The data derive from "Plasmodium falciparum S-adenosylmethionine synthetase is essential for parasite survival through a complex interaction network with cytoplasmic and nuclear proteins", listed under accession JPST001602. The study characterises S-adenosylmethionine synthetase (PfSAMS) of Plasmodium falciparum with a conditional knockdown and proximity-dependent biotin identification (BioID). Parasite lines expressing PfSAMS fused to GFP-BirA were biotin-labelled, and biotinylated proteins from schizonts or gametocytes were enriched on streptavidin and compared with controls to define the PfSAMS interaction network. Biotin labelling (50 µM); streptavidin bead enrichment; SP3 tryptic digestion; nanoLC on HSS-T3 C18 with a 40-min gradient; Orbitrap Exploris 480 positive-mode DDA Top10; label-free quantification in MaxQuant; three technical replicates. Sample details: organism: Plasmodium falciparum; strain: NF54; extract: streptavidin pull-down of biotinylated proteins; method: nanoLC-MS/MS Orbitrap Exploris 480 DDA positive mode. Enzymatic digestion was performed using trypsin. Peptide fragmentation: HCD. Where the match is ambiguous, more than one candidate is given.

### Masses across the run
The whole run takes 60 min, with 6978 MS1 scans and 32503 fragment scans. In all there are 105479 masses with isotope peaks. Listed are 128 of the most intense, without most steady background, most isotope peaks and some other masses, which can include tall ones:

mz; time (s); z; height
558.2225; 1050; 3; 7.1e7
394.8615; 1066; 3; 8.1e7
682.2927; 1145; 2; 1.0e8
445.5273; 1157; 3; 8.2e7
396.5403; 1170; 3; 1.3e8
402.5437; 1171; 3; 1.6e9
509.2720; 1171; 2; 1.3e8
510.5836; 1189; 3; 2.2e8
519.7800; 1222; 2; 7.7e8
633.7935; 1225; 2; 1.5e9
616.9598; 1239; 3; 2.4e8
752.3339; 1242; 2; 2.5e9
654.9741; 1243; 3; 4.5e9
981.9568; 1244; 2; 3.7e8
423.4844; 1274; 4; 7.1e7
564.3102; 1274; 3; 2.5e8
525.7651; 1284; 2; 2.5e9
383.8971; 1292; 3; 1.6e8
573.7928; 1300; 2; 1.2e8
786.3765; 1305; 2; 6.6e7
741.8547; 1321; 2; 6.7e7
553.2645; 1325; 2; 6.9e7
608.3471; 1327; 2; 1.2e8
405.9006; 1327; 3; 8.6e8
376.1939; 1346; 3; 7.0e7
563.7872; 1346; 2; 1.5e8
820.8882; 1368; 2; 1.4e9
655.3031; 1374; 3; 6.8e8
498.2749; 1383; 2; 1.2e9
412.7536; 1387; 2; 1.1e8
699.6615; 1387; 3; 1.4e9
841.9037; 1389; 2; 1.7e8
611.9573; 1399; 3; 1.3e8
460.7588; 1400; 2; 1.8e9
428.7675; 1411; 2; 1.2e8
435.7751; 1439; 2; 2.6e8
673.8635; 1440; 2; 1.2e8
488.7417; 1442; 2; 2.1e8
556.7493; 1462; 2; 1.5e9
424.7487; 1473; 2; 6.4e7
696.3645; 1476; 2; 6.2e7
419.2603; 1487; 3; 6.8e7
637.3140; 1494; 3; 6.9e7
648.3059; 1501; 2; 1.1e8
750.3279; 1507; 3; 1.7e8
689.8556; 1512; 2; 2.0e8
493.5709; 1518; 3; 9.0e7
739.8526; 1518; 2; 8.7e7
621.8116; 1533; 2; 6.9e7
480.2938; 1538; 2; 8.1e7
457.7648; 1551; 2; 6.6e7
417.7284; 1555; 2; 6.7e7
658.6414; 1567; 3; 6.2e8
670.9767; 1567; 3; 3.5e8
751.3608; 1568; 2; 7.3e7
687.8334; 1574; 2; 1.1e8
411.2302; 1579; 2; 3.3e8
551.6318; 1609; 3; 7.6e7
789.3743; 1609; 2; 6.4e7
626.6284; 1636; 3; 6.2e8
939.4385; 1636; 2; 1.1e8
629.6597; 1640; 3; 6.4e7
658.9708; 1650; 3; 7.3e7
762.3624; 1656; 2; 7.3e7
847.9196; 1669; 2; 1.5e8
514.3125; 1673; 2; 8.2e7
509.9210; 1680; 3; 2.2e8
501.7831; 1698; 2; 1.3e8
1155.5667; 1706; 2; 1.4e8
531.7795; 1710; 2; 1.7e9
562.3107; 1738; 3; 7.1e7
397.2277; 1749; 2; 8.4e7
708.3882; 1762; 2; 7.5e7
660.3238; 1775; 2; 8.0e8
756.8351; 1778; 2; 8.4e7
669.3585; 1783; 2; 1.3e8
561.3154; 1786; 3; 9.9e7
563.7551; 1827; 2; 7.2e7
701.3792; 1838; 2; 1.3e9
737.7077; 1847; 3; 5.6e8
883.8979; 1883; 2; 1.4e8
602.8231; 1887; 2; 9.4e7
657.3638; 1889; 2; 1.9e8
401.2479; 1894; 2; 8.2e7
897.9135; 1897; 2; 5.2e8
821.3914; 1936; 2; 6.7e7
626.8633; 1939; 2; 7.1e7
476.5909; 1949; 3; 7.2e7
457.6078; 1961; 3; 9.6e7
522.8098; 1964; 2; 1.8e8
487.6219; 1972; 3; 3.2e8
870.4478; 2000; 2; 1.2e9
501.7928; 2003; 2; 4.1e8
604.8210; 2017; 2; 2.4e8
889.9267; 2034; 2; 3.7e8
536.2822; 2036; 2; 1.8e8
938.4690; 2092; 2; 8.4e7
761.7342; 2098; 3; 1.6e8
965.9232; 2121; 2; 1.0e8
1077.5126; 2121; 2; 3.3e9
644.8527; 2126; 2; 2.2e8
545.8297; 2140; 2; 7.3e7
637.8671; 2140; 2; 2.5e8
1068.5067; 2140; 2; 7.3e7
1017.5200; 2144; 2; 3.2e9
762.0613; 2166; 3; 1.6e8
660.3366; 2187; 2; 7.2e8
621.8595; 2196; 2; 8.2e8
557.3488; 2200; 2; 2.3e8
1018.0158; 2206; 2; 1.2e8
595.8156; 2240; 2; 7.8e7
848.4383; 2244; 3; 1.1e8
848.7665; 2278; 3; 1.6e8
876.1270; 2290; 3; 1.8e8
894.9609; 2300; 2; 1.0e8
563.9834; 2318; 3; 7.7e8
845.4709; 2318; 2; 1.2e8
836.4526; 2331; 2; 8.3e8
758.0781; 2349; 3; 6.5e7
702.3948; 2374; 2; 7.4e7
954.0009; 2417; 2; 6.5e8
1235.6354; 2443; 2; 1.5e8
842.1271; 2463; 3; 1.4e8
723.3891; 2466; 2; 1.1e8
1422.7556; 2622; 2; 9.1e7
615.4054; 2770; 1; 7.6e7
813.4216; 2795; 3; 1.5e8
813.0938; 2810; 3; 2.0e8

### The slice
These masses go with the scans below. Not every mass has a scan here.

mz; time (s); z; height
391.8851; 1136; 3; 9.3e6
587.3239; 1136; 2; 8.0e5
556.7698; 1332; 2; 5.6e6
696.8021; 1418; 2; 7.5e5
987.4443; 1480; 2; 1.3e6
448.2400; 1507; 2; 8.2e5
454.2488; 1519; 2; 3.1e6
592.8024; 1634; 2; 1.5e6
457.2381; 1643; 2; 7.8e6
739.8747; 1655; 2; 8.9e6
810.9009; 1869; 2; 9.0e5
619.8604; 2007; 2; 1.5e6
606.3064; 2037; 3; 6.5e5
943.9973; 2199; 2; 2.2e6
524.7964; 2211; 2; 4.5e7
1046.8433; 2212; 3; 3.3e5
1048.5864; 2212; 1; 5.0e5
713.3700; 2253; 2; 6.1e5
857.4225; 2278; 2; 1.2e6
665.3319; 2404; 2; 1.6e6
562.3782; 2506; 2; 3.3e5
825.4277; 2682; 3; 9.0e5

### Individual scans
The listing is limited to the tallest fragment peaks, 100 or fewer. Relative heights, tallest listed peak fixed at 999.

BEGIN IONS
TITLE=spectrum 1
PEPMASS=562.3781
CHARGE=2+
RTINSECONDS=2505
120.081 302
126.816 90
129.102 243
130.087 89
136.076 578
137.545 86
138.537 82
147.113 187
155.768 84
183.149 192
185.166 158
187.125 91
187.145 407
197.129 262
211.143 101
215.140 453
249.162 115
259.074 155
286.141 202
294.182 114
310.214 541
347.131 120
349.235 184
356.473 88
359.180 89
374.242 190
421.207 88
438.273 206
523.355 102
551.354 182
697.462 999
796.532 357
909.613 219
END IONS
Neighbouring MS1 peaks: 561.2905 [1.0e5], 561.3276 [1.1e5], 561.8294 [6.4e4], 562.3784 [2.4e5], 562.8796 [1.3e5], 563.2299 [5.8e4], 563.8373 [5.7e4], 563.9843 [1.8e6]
Best match: LTIVPLLNIK, 99%
Fragment assignments: 129.10 is y1-H2O+, 130.09 is y1-NH3+, 147.11 is y1+, 183.15 is PL-CO internal, 187.15 is a2+, 197.13 is b2-H2O+, 211.14 is PL internal, 215.14 is b2+, 310.21 is b3-H2O+, 349.24 is y6++, 374.24 is y3+, 438.27 is PLLN internal, 551.35 is PLLNI internal, 697.46 is y6+, 796.53 is y7+, 909.61 is y8+

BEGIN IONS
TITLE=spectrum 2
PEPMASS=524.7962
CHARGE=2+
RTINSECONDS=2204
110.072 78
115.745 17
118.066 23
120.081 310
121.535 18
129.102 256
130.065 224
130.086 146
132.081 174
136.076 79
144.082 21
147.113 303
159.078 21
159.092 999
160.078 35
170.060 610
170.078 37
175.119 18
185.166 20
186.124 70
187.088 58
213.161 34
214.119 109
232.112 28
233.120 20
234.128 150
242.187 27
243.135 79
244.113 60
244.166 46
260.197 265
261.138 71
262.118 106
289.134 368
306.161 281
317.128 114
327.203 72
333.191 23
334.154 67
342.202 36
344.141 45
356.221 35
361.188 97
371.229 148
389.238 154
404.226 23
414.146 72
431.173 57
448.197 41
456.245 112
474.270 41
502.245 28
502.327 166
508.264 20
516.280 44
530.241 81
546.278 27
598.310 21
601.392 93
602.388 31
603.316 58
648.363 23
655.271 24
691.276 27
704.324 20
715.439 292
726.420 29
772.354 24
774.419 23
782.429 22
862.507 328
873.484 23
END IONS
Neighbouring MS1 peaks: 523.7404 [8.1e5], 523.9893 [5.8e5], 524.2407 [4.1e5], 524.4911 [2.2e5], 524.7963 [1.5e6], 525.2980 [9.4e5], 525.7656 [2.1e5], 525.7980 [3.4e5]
Best match: WFNVIELK, 99%
Fragment assignments: 120.08 is Imm-F, 129.10 is y1-H2O+, 130.09 is y1-NH3+, 147.11 is y1+, 159.09 is Imm-W, 185.17 is VI-CO internal, 186.12 is NV-CO internal, 213.16 is VI internal, 214.12 is NV internal, 242.19 is y2-H2O+, 243.14 is IE internal, 260.20 is y2+, 262.12 is FN internal, 306.16 is a2+, 327.20 is NVI internal, 334.15 is b2+, 342.20 is VIE internal, 356.22 is IEL internal, 361.19 is FNV internal, 371.23 is y3-H2O+, 389.24 is y3+, 431.17 is b3-NH3+, 448.20 is b3+, 456.25 is NVIE internal, 474.27 is FNVI internal, 502.33 is y4+, 516.28 is precursor-NH3++, 530.24 is b4-NH3+, 601.39 is y5+, 715.44 is y6+, 772.35 is b6-NH3+, 862.51 is y7+

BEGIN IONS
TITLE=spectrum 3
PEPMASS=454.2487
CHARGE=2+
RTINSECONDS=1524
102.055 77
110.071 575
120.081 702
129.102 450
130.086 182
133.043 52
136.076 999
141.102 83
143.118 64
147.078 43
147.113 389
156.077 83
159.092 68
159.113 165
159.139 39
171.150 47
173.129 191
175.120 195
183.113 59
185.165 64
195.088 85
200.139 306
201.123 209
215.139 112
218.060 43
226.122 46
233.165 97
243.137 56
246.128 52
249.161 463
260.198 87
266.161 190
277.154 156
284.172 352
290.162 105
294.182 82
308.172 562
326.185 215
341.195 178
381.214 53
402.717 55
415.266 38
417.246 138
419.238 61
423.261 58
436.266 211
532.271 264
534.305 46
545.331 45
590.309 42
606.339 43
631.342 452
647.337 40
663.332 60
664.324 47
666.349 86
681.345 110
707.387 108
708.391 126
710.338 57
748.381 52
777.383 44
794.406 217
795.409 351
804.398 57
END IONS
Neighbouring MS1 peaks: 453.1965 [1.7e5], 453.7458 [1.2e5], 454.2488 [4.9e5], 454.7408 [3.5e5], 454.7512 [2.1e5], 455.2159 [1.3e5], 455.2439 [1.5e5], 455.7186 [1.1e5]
Best match: LYVDIER, 98%
Fragment assignments: 102.06 is Imm-E, 136.08 is Imm-Y, 175.12 is y1+, 249.16 is a2+, 277.15 is b2+, 417.25 is y3+, 532.27 is y4+, 631.34 is y5+, 777.38 is y6-NH3+, 794.41 is y6+

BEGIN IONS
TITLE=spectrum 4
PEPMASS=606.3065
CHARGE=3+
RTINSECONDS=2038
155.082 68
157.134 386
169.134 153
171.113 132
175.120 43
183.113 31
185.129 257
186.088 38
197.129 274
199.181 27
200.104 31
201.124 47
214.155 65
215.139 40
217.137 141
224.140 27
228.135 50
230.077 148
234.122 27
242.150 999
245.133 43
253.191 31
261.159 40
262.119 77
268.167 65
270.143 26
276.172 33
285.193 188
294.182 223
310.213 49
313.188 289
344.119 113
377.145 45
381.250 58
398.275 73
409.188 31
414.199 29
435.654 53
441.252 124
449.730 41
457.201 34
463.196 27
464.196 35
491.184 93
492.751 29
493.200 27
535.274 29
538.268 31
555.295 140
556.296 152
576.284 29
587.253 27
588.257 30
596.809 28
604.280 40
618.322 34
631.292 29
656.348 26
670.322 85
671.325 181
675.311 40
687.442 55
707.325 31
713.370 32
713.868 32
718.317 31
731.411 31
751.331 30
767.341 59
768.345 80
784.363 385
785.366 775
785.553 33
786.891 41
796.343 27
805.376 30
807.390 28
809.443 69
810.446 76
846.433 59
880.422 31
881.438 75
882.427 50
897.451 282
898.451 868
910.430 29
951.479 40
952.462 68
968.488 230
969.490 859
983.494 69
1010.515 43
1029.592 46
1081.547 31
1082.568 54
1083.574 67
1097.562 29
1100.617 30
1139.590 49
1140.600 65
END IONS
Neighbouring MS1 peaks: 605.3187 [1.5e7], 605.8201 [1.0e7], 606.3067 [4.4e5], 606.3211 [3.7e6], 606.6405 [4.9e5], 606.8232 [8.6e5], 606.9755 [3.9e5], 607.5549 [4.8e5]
Best match: IMFNAASVHDILENSR, 90%
Fragment assignments: 175.12 is y1+, 217.14 is a2+, 245.13 is b2+, 576.28 is y10-H2O++, 618.32 is y5+, 631.29 is b6-NH3+, 656.35 is y12++, 713.37 is y13++, 713.87 is y13++ isotope, 718.32 is b7-NH3+, 731.41 is y6+, 786.89 is y14++, 846.43 is y7+, 983.49 is y8+, 1082.57 is y9+, 1083.57 is y9+ isotope
Likely co-fragmented peptide: AGLALNDNFFK [z=2] - 242.15 is b3+, 294.18 is y2+, 313.19 is b4+, 441.25 is y3+, 555.30 is y4+, 670.32 is y5+, 784.36 is y6+, 897.45 is y7+, 968.49 is y8+

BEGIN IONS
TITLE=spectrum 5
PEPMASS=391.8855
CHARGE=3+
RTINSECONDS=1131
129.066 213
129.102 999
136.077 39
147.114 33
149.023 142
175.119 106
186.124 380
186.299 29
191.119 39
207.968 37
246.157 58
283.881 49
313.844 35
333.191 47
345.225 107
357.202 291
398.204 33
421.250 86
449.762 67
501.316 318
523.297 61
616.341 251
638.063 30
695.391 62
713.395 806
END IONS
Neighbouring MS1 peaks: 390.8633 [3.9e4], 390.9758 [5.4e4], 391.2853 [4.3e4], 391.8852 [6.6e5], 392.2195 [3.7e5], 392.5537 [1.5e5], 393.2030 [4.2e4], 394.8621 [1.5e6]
Best match: GAFGKPN[Deamidated]GVVAR, 99%
Fragment assignments: 129.07 is b2+, 175.12 is y1+, 186.12 is GK internal, 246.16 is y2+, 333.19 is FGK internal, 345.23 is y3+, 357.20 is y7++, 398.20 is GKPN[Deamidated] internal, 421.25 is y8++, 449.76 is y9++, 501.32 is y5+, 523.30 is y10++, 616.34 is y6+, 713.40 is y7+

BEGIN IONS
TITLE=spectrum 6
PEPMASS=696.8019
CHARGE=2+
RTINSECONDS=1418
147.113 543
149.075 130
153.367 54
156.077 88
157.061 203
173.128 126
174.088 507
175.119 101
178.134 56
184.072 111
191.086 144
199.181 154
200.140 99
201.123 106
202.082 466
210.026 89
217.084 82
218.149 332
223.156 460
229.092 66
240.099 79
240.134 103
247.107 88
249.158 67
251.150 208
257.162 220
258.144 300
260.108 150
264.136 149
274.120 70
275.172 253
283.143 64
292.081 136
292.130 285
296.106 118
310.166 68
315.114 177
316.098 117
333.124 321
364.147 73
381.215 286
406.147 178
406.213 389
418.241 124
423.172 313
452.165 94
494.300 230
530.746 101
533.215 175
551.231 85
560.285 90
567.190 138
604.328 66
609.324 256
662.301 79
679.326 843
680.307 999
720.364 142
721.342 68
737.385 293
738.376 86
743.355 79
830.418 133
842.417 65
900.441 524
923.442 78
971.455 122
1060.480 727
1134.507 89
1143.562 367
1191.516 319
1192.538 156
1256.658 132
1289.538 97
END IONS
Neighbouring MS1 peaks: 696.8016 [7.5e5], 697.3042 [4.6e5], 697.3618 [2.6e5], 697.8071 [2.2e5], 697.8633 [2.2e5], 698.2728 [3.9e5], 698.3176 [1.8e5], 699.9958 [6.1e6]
Best match: NSMC[Carbamidomethyl]YQDLYAK, 99%
Fragment assignments: 147.11 is y1+, 174.09 is a2+, 184.07 is b2-H2O+, 200.14 is y2-H2O+, 201.12 is y2-NH3+, 202.08 is b2+, 218.15 is y2+, 315.11 is b3-H2O+, 316.10 is b3-NH3+, 333.12 is b3+, 381.22 is y3+, 494.30 is y4+, 530.75 is y8++, 567.19 is C[Carbamidomethyl]YQD internal, 609.32 is y5+, 720.36 is y6-NH3+, 737.39 is y6+, 900.44 is y7+, 1060.48 is y8+, 1191.52 is y9+

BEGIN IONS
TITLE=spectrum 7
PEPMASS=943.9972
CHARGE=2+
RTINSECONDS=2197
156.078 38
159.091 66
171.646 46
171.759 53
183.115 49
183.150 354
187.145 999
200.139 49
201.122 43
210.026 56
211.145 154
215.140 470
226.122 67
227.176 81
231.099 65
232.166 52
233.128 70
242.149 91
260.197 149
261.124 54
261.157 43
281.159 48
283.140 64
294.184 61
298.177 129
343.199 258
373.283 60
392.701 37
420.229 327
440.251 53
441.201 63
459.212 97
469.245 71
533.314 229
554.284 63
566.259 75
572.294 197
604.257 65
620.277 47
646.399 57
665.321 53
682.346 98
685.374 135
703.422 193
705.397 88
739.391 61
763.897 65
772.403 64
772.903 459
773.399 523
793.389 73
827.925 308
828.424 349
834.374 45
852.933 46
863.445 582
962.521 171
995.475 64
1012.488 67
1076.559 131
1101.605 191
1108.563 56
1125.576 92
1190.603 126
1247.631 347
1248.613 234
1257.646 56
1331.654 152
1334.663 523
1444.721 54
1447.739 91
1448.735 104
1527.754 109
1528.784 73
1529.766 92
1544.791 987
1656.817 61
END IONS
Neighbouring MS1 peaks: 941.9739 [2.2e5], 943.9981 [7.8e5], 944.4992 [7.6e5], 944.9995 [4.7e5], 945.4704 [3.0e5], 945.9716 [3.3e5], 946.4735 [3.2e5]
Best match: TLQPLSGNNVC[Carbamidomethyl]GLLC[Carbamidomethyl]IK, 99%
Fragment assignments: 183.12 is LS-H2O internal, 183.15 is PL-CO internal, 187.15 is a2+, 201.12 is LS internal, 211.15 is PL internal, 215.14 is b2+, 226.12 is QP internal, 227.18 is LL internal, 242.15 is LQ internal, 260.20 is y2+, 298.18 is PLS internal, 343.20 is b3+, 420.23 is y3+, 440.25 is b4+, 469.25 is PLSGN internal, 533.31 is y4+, 646.40 is y5+, 703.42 is y6+, 763.90 is y14-H2O++, 772.90 is y14++, 773.40 is y14++ isotope, 827.93 is y15-H2O++, 828.42 is y15-NH3++, 863.45 is y7+, 962.52 is y8+, 1076.56 is y9+, 1190.60 is y10+, 1247.63 is y11+, 1334.66 is y12+, 1447.74 is y13+, 1448.74 is y13+ isotope, 1527.75 is y14-NH3+, 1544.79 is y14+

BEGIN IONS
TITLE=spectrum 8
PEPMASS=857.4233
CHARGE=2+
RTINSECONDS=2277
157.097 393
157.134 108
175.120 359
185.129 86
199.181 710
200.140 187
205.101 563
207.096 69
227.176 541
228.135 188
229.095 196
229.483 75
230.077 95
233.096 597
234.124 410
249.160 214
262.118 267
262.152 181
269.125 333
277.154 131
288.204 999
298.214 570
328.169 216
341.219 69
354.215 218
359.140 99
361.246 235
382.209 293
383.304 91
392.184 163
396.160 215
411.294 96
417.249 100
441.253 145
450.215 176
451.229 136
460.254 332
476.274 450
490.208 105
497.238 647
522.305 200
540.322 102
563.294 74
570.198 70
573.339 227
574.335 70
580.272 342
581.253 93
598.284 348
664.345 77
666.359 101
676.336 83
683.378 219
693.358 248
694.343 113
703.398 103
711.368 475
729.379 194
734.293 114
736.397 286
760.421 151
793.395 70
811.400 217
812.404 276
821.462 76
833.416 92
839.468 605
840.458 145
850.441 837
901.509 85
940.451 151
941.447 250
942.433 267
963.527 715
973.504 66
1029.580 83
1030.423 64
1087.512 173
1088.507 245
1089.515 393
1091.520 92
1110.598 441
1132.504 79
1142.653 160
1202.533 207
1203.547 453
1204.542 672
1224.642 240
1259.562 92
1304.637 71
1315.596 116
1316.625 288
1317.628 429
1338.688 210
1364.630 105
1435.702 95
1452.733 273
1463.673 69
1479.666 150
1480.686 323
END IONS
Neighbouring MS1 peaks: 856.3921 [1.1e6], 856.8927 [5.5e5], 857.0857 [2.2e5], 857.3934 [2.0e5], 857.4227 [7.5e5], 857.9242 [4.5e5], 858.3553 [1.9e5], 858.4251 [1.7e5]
Best match: NFNNNFINYIGDIR, 99%
Fragment assignments: 175.12 is y1+, 234.12 is a2+, 262.12 is b2+, 288.20 is y2+, 359.14 is b3-NH3+, 460.25 is y4+, 490.21 is b4+, 573.34 is y5+, 734.29 is b6-NH3+, 736.40 is y6+, 833.42 is y7-NH3+, 850.44 is y7+, 963.53 is y8+, 1110.60 is y9+, 1224.64 is y10+, 1338.69 is y11+, 1435.70 is y12-NH3+, 1452.73 is y12+
Likely co-fragmented peptide: TMYLDFESSDIFSR [z=2] - 233.10 is b2+, 262.15 is y2+, 396.16 is b3+, 522.31 is y4+, 811.40 is y7+, 1087.51 is y9+, 1202.53 is y10+

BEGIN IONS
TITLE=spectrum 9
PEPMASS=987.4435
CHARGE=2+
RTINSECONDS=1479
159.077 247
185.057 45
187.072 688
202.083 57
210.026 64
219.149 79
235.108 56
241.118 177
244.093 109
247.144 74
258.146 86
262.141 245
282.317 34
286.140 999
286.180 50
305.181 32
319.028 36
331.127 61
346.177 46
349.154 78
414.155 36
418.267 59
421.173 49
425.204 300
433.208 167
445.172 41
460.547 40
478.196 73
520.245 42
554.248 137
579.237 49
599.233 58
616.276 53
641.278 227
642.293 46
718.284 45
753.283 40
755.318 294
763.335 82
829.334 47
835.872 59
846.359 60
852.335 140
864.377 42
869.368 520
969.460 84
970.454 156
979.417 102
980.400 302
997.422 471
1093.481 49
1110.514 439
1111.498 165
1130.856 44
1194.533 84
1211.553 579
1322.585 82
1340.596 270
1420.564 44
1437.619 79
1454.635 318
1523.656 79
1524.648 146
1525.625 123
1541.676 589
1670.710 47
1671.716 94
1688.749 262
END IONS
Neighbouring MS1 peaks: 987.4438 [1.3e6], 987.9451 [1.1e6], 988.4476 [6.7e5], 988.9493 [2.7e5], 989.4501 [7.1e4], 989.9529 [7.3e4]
Best match: DAVFSNETLQNNSEYDK, 99%
Fragment assignments: 159.08 is a2+, 187.07 is b2+, 202.08 is SN internal, 219.15 is VF-CO internal, 235.11 is FS internal, 244.09 is NE internal, 247.14 is VF internal, 258.15 is a3+, 262.14 is y2+, 286.14 is b3+, 331.13 is SNE internal, 349.15 is FSN internal, 425.20 is y3+, 433.21 is b4+, 445.17 is NNSE internal, 478.20 is FSNE internal, 520.25 is b5+, 554.25 is y4+, 616.28 is b6-H2O+, 641.28 is y5+, 755.32 is y6+, 763.34 is b7+, 835.87 is y14-H2O++, 846.36 is b8-H2O+, 852.34 is y7-NH3+, 864.38 is b8+, 869.37 is y7+, 979.42 is y8-H2O+, 980.40 is y8-NH3+, 997.42 is y8+, 1093.48 is y9-NH3+, 1110.51 is y9+, 1194.53 is y10-NH3+, 1211.55 is y10+, 1322.59 is y11-H2O+, 1340.60 is y11+, 1437.62 is y12-NH3+, 1454.64 is y12+, 1523.66 is y13-H2O+, 1524.65 is y13-NH3+, 1541.68 is y13+, 1670.71 is y14-H2O+, 1671.72 is y14-NH3+, 1688.75 is y14+

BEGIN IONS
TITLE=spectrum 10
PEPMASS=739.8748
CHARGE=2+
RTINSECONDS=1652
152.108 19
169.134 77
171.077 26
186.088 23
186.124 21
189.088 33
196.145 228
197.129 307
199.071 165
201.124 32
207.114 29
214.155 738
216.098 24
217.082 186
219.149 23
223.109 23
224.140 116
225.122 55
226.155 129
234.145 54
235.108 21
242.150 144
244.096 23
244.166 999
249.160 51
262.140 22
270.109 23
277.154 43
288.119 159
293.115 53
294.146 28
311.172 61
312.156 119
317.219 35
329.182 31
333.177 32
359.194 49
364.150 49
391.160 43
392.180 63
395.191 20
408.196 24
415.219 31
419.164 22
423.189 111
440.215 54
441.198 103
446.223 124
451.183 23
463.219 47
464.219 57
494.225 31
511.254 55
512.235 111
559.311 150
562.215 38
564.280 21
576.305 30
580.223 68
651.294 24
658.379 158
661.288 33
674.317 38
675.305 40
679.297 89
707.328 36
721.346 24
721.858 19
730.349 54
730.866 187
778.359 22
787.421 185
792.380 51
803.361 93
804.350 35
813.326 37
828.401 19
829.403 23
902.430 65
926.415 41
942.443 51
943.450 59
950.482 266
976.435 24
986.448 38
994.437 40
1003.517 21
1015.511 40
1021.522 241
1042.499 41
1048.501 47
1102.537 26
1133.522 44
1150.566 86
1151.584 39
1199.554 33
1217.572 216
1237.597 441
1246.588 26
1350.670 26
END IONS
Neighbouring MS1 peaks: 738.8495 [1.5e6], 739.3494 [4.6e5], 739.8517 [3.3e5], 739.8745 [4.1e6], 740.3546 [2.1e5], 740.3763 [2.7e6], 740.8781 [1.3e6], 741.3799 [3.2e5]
Best match: QISEAYEVLSDPK, 99%
Fragment assignments: 189.09 is SE-CO internal, 199.07 is SE-H2O internal, 201.12 is IS internal, 207.11 is AY-CO internal, 214.16 is a2+, 217.08 is SE internal, 224.14 is b2-H2O+, 225.12 is b2-NH3+, 226.16 is y2-H2O+, 235.11 is AY internal, 242.15 is b2+, 244.17 is y2+, 270.11 is SEA-H2O internal, 288.12 is SEA internal, 293.12 is YE internal, 311.17 is b3-H2O+, 312.16 is b3-NH3+, 329.18 is b3+, 359.19 is y3+, 364.15 is EAY internal, 392.18 is YEV internal, 415.22 is VLSD internal, 440.22 is b4-H2O+, 441.20 is b4-NH3+, 446.22 is y4+, 451.18 is SEAY internal, 463.22 is AYEV internal, 512.24 is b5-NH3+, 559.31 is y5+, 658.38 is y6+, 674.32 is b6-H2O+, 675.31 is b6-NH3+, 730.87 is precursor-H2O++, 787.42 is y7+, 803.36 is b7-H2O+, 804.35 is b7-NH3+, 902.43 is b8-H2O+, 950.48 is y8+, 1003.52 is y9-H2O+, 1015.51 is b9-H2O+, 1021.52 is y9+, 1102.54 is b10-H2O+, 1150.57 is y10+, 1217.57 is b11-H2O+, 1237.60 is y11+, 1350.67 is y12+

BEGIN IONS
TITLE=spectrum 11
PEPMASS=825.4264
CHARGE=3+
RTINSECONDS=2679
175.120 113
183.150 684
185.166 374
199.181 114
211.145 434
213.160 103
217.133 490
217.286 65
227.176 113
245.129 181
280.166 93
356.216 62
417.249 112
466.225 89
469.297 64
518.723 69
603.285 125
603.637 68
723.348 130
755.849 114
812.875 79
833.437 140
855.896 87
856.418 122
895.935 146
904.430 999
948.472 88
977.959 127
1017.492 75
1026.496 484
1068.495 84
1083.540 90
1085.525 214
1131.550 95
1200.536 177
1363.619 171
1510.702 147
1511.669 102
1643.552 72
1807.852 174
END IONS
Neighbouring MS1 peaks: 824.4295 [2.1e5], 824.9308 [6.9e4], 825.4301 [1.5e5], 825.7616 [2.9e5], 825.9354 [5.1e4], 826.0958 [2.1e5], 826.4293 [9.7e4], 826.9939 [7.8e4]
Best match: IVPLPFPSLFYDHDSSLELER, 99%
Fragment assignments: 175.12 is y1+, 183.15 is PL-CO internal, 185.17 is a2+, 211.15 is PL internal, 213.16 is b2+, 217.13 is PF-CO internal, 245.13 is PF internal, 356.22 is LEL internal, 417.25 is y3+, 466.23 is y8-NH3++, 755.85 is y12++, 833.44 is y7+, 855.90 is y14++, 904.43 is y15++, 948.47 is y8+, 977.96 is y16++, 1017.49 is y17-H2O++, 1026.50 is y17++, 1068.50 is y9-NH3+, 1085.53 is y9+, 1131.55 is y19++, 1200.54 is y10+, 1363.62 is y11+, 1510.70 is y12+, 1807.85 is y15+

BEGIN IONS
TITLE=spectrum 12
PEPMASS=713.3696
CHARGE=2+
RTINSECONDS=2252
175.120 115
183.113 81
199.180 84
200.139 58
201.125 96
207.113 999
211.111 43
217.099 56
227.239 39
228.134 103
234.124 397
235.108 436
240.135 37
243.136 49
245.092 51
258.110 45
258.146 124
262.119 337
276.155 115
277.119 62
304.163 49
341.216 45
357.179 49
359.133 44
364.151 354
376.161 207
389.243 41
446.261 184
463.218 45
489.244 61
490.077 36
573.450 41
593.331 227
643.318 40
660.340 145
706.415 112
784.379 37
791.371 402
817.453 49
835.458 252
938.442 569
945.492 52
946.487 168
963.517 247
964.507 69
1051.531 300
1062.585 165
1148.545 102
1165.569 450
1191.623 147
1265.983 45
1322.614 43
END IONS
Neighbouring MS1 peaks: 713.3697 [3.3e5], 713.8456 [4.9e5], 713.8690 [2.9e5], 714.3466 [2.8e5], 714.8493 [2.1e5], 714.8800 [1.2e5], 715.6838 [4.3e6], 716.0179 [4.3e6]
Best match: SFEVQEIFGIEK, 99%
Fragment assignments: 200.14 is VQ-CO internal, 207.11 is a2+, 217.10 is b2-H2O+, 228.13 is VQ internal, 235.11 is b2+, 243.14 is EI internal, 258.11 is QE internal, 258.15 is y2-H2O+, 276.16 is y2+, 277.12 is FE internal, 357.18 is EVQ internal, 364.15 is b3+, 389.24 is y3+, 446.26 is y4+, 463.22 is b4+, 593.33 is y5+, 706.42 is y6+, 817.45 is y7-H2O+, 835.46 is y7+, 946.49 is y8-NH3+, 963.52 is y8+, 1062.59 is y9+, 1191.62 is y10+
Likely co-fragmented peptide: NFNLFMNELER [z=2] - 175.12 is y1+, 262.12 is b2+, 304.16 is y2+, 376.16 is b3+, 489.24 is b4+, 791.37 is y6+, 938.44 is y7+, 1051.53 is y8+, 1165.57 is y9+

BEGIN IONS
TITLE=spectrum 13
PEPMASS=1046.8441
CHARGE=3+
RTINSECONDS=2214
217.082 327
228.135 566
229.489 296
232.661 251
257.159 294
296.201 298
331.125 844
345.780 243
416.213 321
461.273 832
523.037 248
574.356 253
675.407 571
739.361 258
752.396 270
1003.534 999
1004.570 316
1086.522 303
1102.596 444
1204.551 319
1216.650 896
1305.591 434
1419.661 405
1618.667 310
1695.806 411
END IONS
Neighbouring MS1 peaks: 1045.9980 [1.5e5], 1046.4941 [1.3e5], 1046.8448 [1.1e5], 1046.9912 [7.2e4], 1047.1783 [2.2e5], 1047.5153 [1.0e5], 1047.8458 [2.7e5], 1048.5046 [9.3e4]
Best match: TDNIYTSEHMLNFENINVDNVTISVQK, 90%
Fragment assignments: 217.08 is b2+, 228.14 is NI internal, 257.16 is y2-H2O+, 331.13 is b3+, 461.27 is y4+, 574.36 is y5+, 675.41 is y6+, 1003.53 is y9+, 1102.60 is y10+, 1216.65 is y11+, 1305.59 is b11+

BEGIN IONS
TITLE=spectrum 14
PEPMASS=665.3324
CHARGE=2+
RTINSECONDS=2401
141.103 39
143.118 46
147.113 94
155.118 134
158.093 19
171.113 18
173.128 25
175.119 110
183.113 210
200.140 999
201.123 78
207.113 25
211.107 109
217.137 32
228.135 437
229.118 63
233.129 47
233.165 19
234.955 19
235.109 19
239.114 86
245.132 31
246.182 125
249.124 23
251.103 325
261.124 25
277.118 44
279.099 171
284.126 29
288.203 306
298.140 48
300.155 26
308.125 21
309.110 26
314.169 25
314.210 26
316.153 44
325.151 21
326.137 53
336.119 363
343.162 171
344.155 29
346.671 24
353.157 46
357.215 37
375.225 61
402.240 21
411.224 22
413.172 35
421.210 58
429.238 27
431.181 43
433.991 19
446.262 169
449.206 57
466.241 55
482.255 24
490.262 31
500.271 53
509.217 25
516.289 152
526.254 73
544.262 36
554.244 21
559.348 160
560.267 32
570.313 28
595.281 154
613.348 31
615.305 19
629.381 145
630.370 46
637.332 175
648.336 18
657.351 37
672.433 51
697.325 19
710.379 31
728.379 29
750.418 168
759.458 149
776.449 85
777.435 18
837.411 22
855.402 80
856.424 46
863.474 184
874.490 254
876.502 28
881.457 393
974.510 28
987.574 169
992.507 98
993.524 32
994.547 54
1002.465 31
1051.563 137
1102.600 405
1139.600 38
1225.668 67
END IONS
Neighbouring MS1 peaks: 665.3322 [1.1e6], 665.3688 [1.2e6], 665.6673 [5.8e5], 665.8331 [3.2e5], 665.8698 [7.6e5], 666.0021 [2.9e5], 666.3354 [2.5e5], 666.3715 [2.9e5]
Best match: DYGIMIFSDIR, 99%
Fragment assignments: 158.09 is y1-NH3+, 175.12 is y1+, 251.10 is a2+, 279.10 is b2+, 288.20 is y2+, 298.14 is SDI-H2O internal, 308.13 is a3+, 316.15 is SDI internal, 336.12 is b3+, 421.21 is a4+, 449.21 is b4+, 490.26 is y4+, 637.33 is y5+, 750.42 is y6+, 881.46 is y7+, 994.55 is y8+, 1051.56 is y9+
Likely co-fragmented peptide: NLDLDSIIAEVK [z=2] - 147.11 is y1+, 228.14 is b2+, 246.18 is y2+, 343.16 is b3+, 375.23 is y3+, 446.26 is y4+, 559.35 is y5+, 672.43 is y6+, 759.46 is y7+, 874.49 is y8+, 987.57 is y9+, 1102.60 is y10+

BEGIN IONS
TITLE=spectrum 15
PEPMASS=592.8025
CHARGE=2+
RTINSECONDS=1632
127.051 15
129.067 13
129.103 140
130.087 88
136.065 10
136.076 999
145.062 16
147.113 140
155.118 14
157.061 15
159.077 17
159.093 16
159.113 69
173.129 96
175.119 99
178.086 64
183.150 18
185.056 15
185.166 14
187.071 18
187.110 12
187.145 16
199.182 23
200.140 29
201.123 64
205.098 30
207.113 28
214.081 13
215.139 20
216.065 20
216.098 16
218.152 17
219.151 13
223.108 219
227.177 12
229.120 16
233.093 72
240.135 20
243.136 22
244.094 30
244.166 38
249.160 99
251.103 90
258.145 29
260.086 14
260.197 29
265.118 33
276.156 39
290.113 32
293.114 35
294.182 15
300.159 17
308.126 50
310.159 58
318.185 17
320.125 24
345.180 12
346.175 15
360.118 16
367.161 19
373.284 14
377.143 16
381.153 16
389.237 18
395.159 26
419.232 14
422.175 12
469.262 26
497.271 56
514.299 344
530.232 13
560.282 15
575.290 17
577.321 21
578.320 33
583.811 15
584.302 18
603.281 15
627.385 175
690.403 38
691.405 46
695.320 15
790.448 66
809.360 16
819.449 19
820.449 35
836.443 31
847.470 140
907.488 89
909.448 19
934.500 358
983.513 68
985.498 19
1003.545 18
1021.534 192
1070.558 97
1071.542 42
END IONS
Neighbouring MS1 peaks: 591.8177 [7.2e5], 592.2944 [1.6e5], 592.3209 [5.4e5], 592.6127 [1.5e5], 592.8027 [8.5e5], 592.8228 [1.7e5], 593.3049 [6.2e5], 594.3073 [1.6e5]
Best match: YSSGYLPLER, 99%
Fragment assignments: 127.05 is SG-H2O internal, 136.08 is Imm-Y, 145.06 is SG internal, 175.12 is y1+, 215.14 is LE-CO internal, 223.11 is a2+, 233.09 is b2-H2O+, 243.14 is LE internal, 251.10 is b2+, 290.11 is SGY-H2O internal, 308.13 is SGY internal, 320.13 is b3-H2O+, 367.16 is a4+, 377.14 is b4-H2O+, 395.16 is b4+, 497.27 is y4-NH3+, 514.30 is y4+, 627.39 is y5+, 790.45 is y6+, 847.47 is y7+, 934.50 is y8+, 1021.53 is y9+
Likely co-fragmented peptide: LSYEISTLEK [z=2] - 147.11 is y1+, 201.12 is b2+, 276.16 is y2+, 389.24 is y3+, 577.32 is y5+, 690.40 is y6+, 819.45 is y7+

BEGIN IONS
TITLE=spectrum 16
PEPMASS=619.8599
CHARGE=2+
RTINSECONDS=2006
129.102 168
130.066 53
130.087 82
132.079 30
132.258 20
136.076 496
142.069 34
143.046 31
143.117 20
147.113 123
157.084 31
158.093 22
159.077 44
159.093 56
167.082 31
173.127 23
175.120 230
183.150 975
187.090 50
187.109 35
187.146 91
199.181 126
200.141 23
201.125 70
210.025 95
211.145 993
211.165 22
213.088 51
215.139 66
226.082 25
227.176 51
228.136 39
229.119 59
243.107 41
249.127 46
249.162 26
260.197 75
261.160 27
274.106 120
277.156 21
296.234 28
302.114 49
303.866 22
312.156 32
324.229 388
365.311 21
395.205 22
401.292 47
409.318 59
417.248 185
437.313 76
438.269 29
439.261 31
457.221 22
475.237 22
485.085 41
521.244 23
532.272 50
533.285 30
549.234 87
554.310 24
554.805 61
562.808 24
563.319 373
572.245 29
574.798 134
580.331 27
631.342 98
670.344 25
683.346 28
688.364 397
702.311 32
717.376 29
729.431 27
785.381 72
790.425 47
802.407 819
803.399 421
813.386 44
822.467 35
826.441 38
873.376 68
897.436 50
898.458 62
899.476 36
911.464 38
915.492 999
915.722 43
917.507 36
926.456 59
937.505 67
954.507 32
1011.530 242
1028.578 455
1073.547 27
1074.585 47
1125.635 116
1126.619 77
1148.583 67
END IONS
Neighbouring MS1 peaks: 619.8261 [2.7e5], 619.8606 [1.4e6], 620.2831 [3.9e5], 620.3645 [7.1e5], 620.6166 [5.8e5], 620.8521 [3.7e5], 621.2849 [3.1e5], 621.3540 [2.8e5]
Best match: LPIINGVDLER, 99%
Fragment assignments: 158.09 is y1-NH3+, 175.12 is y1+, 183.15 is a2+, 199.18 is II-CO internal, 200.14 is IN-CO internal, 201.13 is DL-CO internal, 211.15 is b2+, 227.18 is II internal, 228.14 is IN internal, 229.12 is DL internal, 296.23 is a3+, 324.23 is b3+, 409.32 is a4+, 417.25 is y3+, 437.31 is b4+, 438.27 is PIIN internal, 532.27 is y4+, 554.31 is y10-H2O++, 554.81 is y10-NH3++, 563.32 is y10++, 631.34 is y5+, 688.36 is y6+, 785.38 is y7-NH3+, 802.41 is y7+, 822.47 is b8+, 898.46 is y8-NH3+, 915.49 is y8+, 1028.58 is y9+, 1125.64 is y10+

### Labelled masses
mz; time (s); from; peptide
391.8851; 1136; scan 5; GAFGKPN[Deamidated]GVVAR
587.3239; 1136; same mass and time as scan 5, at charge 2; GAFGKPN[Deamidated]GVVAR
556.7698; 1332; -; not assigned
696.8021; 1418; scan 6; NSMC[Carbamidomethyl]YQDLYAK
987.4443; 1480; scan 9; DAVFSNETLQNNSEYDK
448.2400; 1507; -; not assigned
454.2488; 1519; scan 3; LYVDIER
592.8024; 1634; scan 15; YSSGYLPLER
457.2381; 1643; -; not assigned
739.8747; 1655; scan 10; QISEAYEVLSDPK
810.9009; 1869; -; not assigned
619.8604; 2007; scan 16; LPIINGVDLER
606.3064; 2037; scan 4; IMFNAASVHDILENSR
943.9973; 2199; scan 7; TLQPLSGNNVC[Carbamidomethyl]GLLC[Carbamidomethyl]IK
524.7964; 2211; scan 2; WFNVIELK
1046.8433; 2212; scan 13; TDNIYTSEHMLNFENINVDNVTISVQK
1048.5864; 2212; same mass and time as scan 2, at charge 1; WFNVIELK
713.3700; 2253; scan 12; SFEVQEIFGIEK
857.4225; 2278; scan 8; NFNNNFINYIGDIR
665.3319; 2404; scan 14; DYGIMIFSDIR
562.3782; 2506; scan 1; LTIVPLLNIK
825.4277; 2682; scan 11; IVPLPFPSLFYDHDSSLELER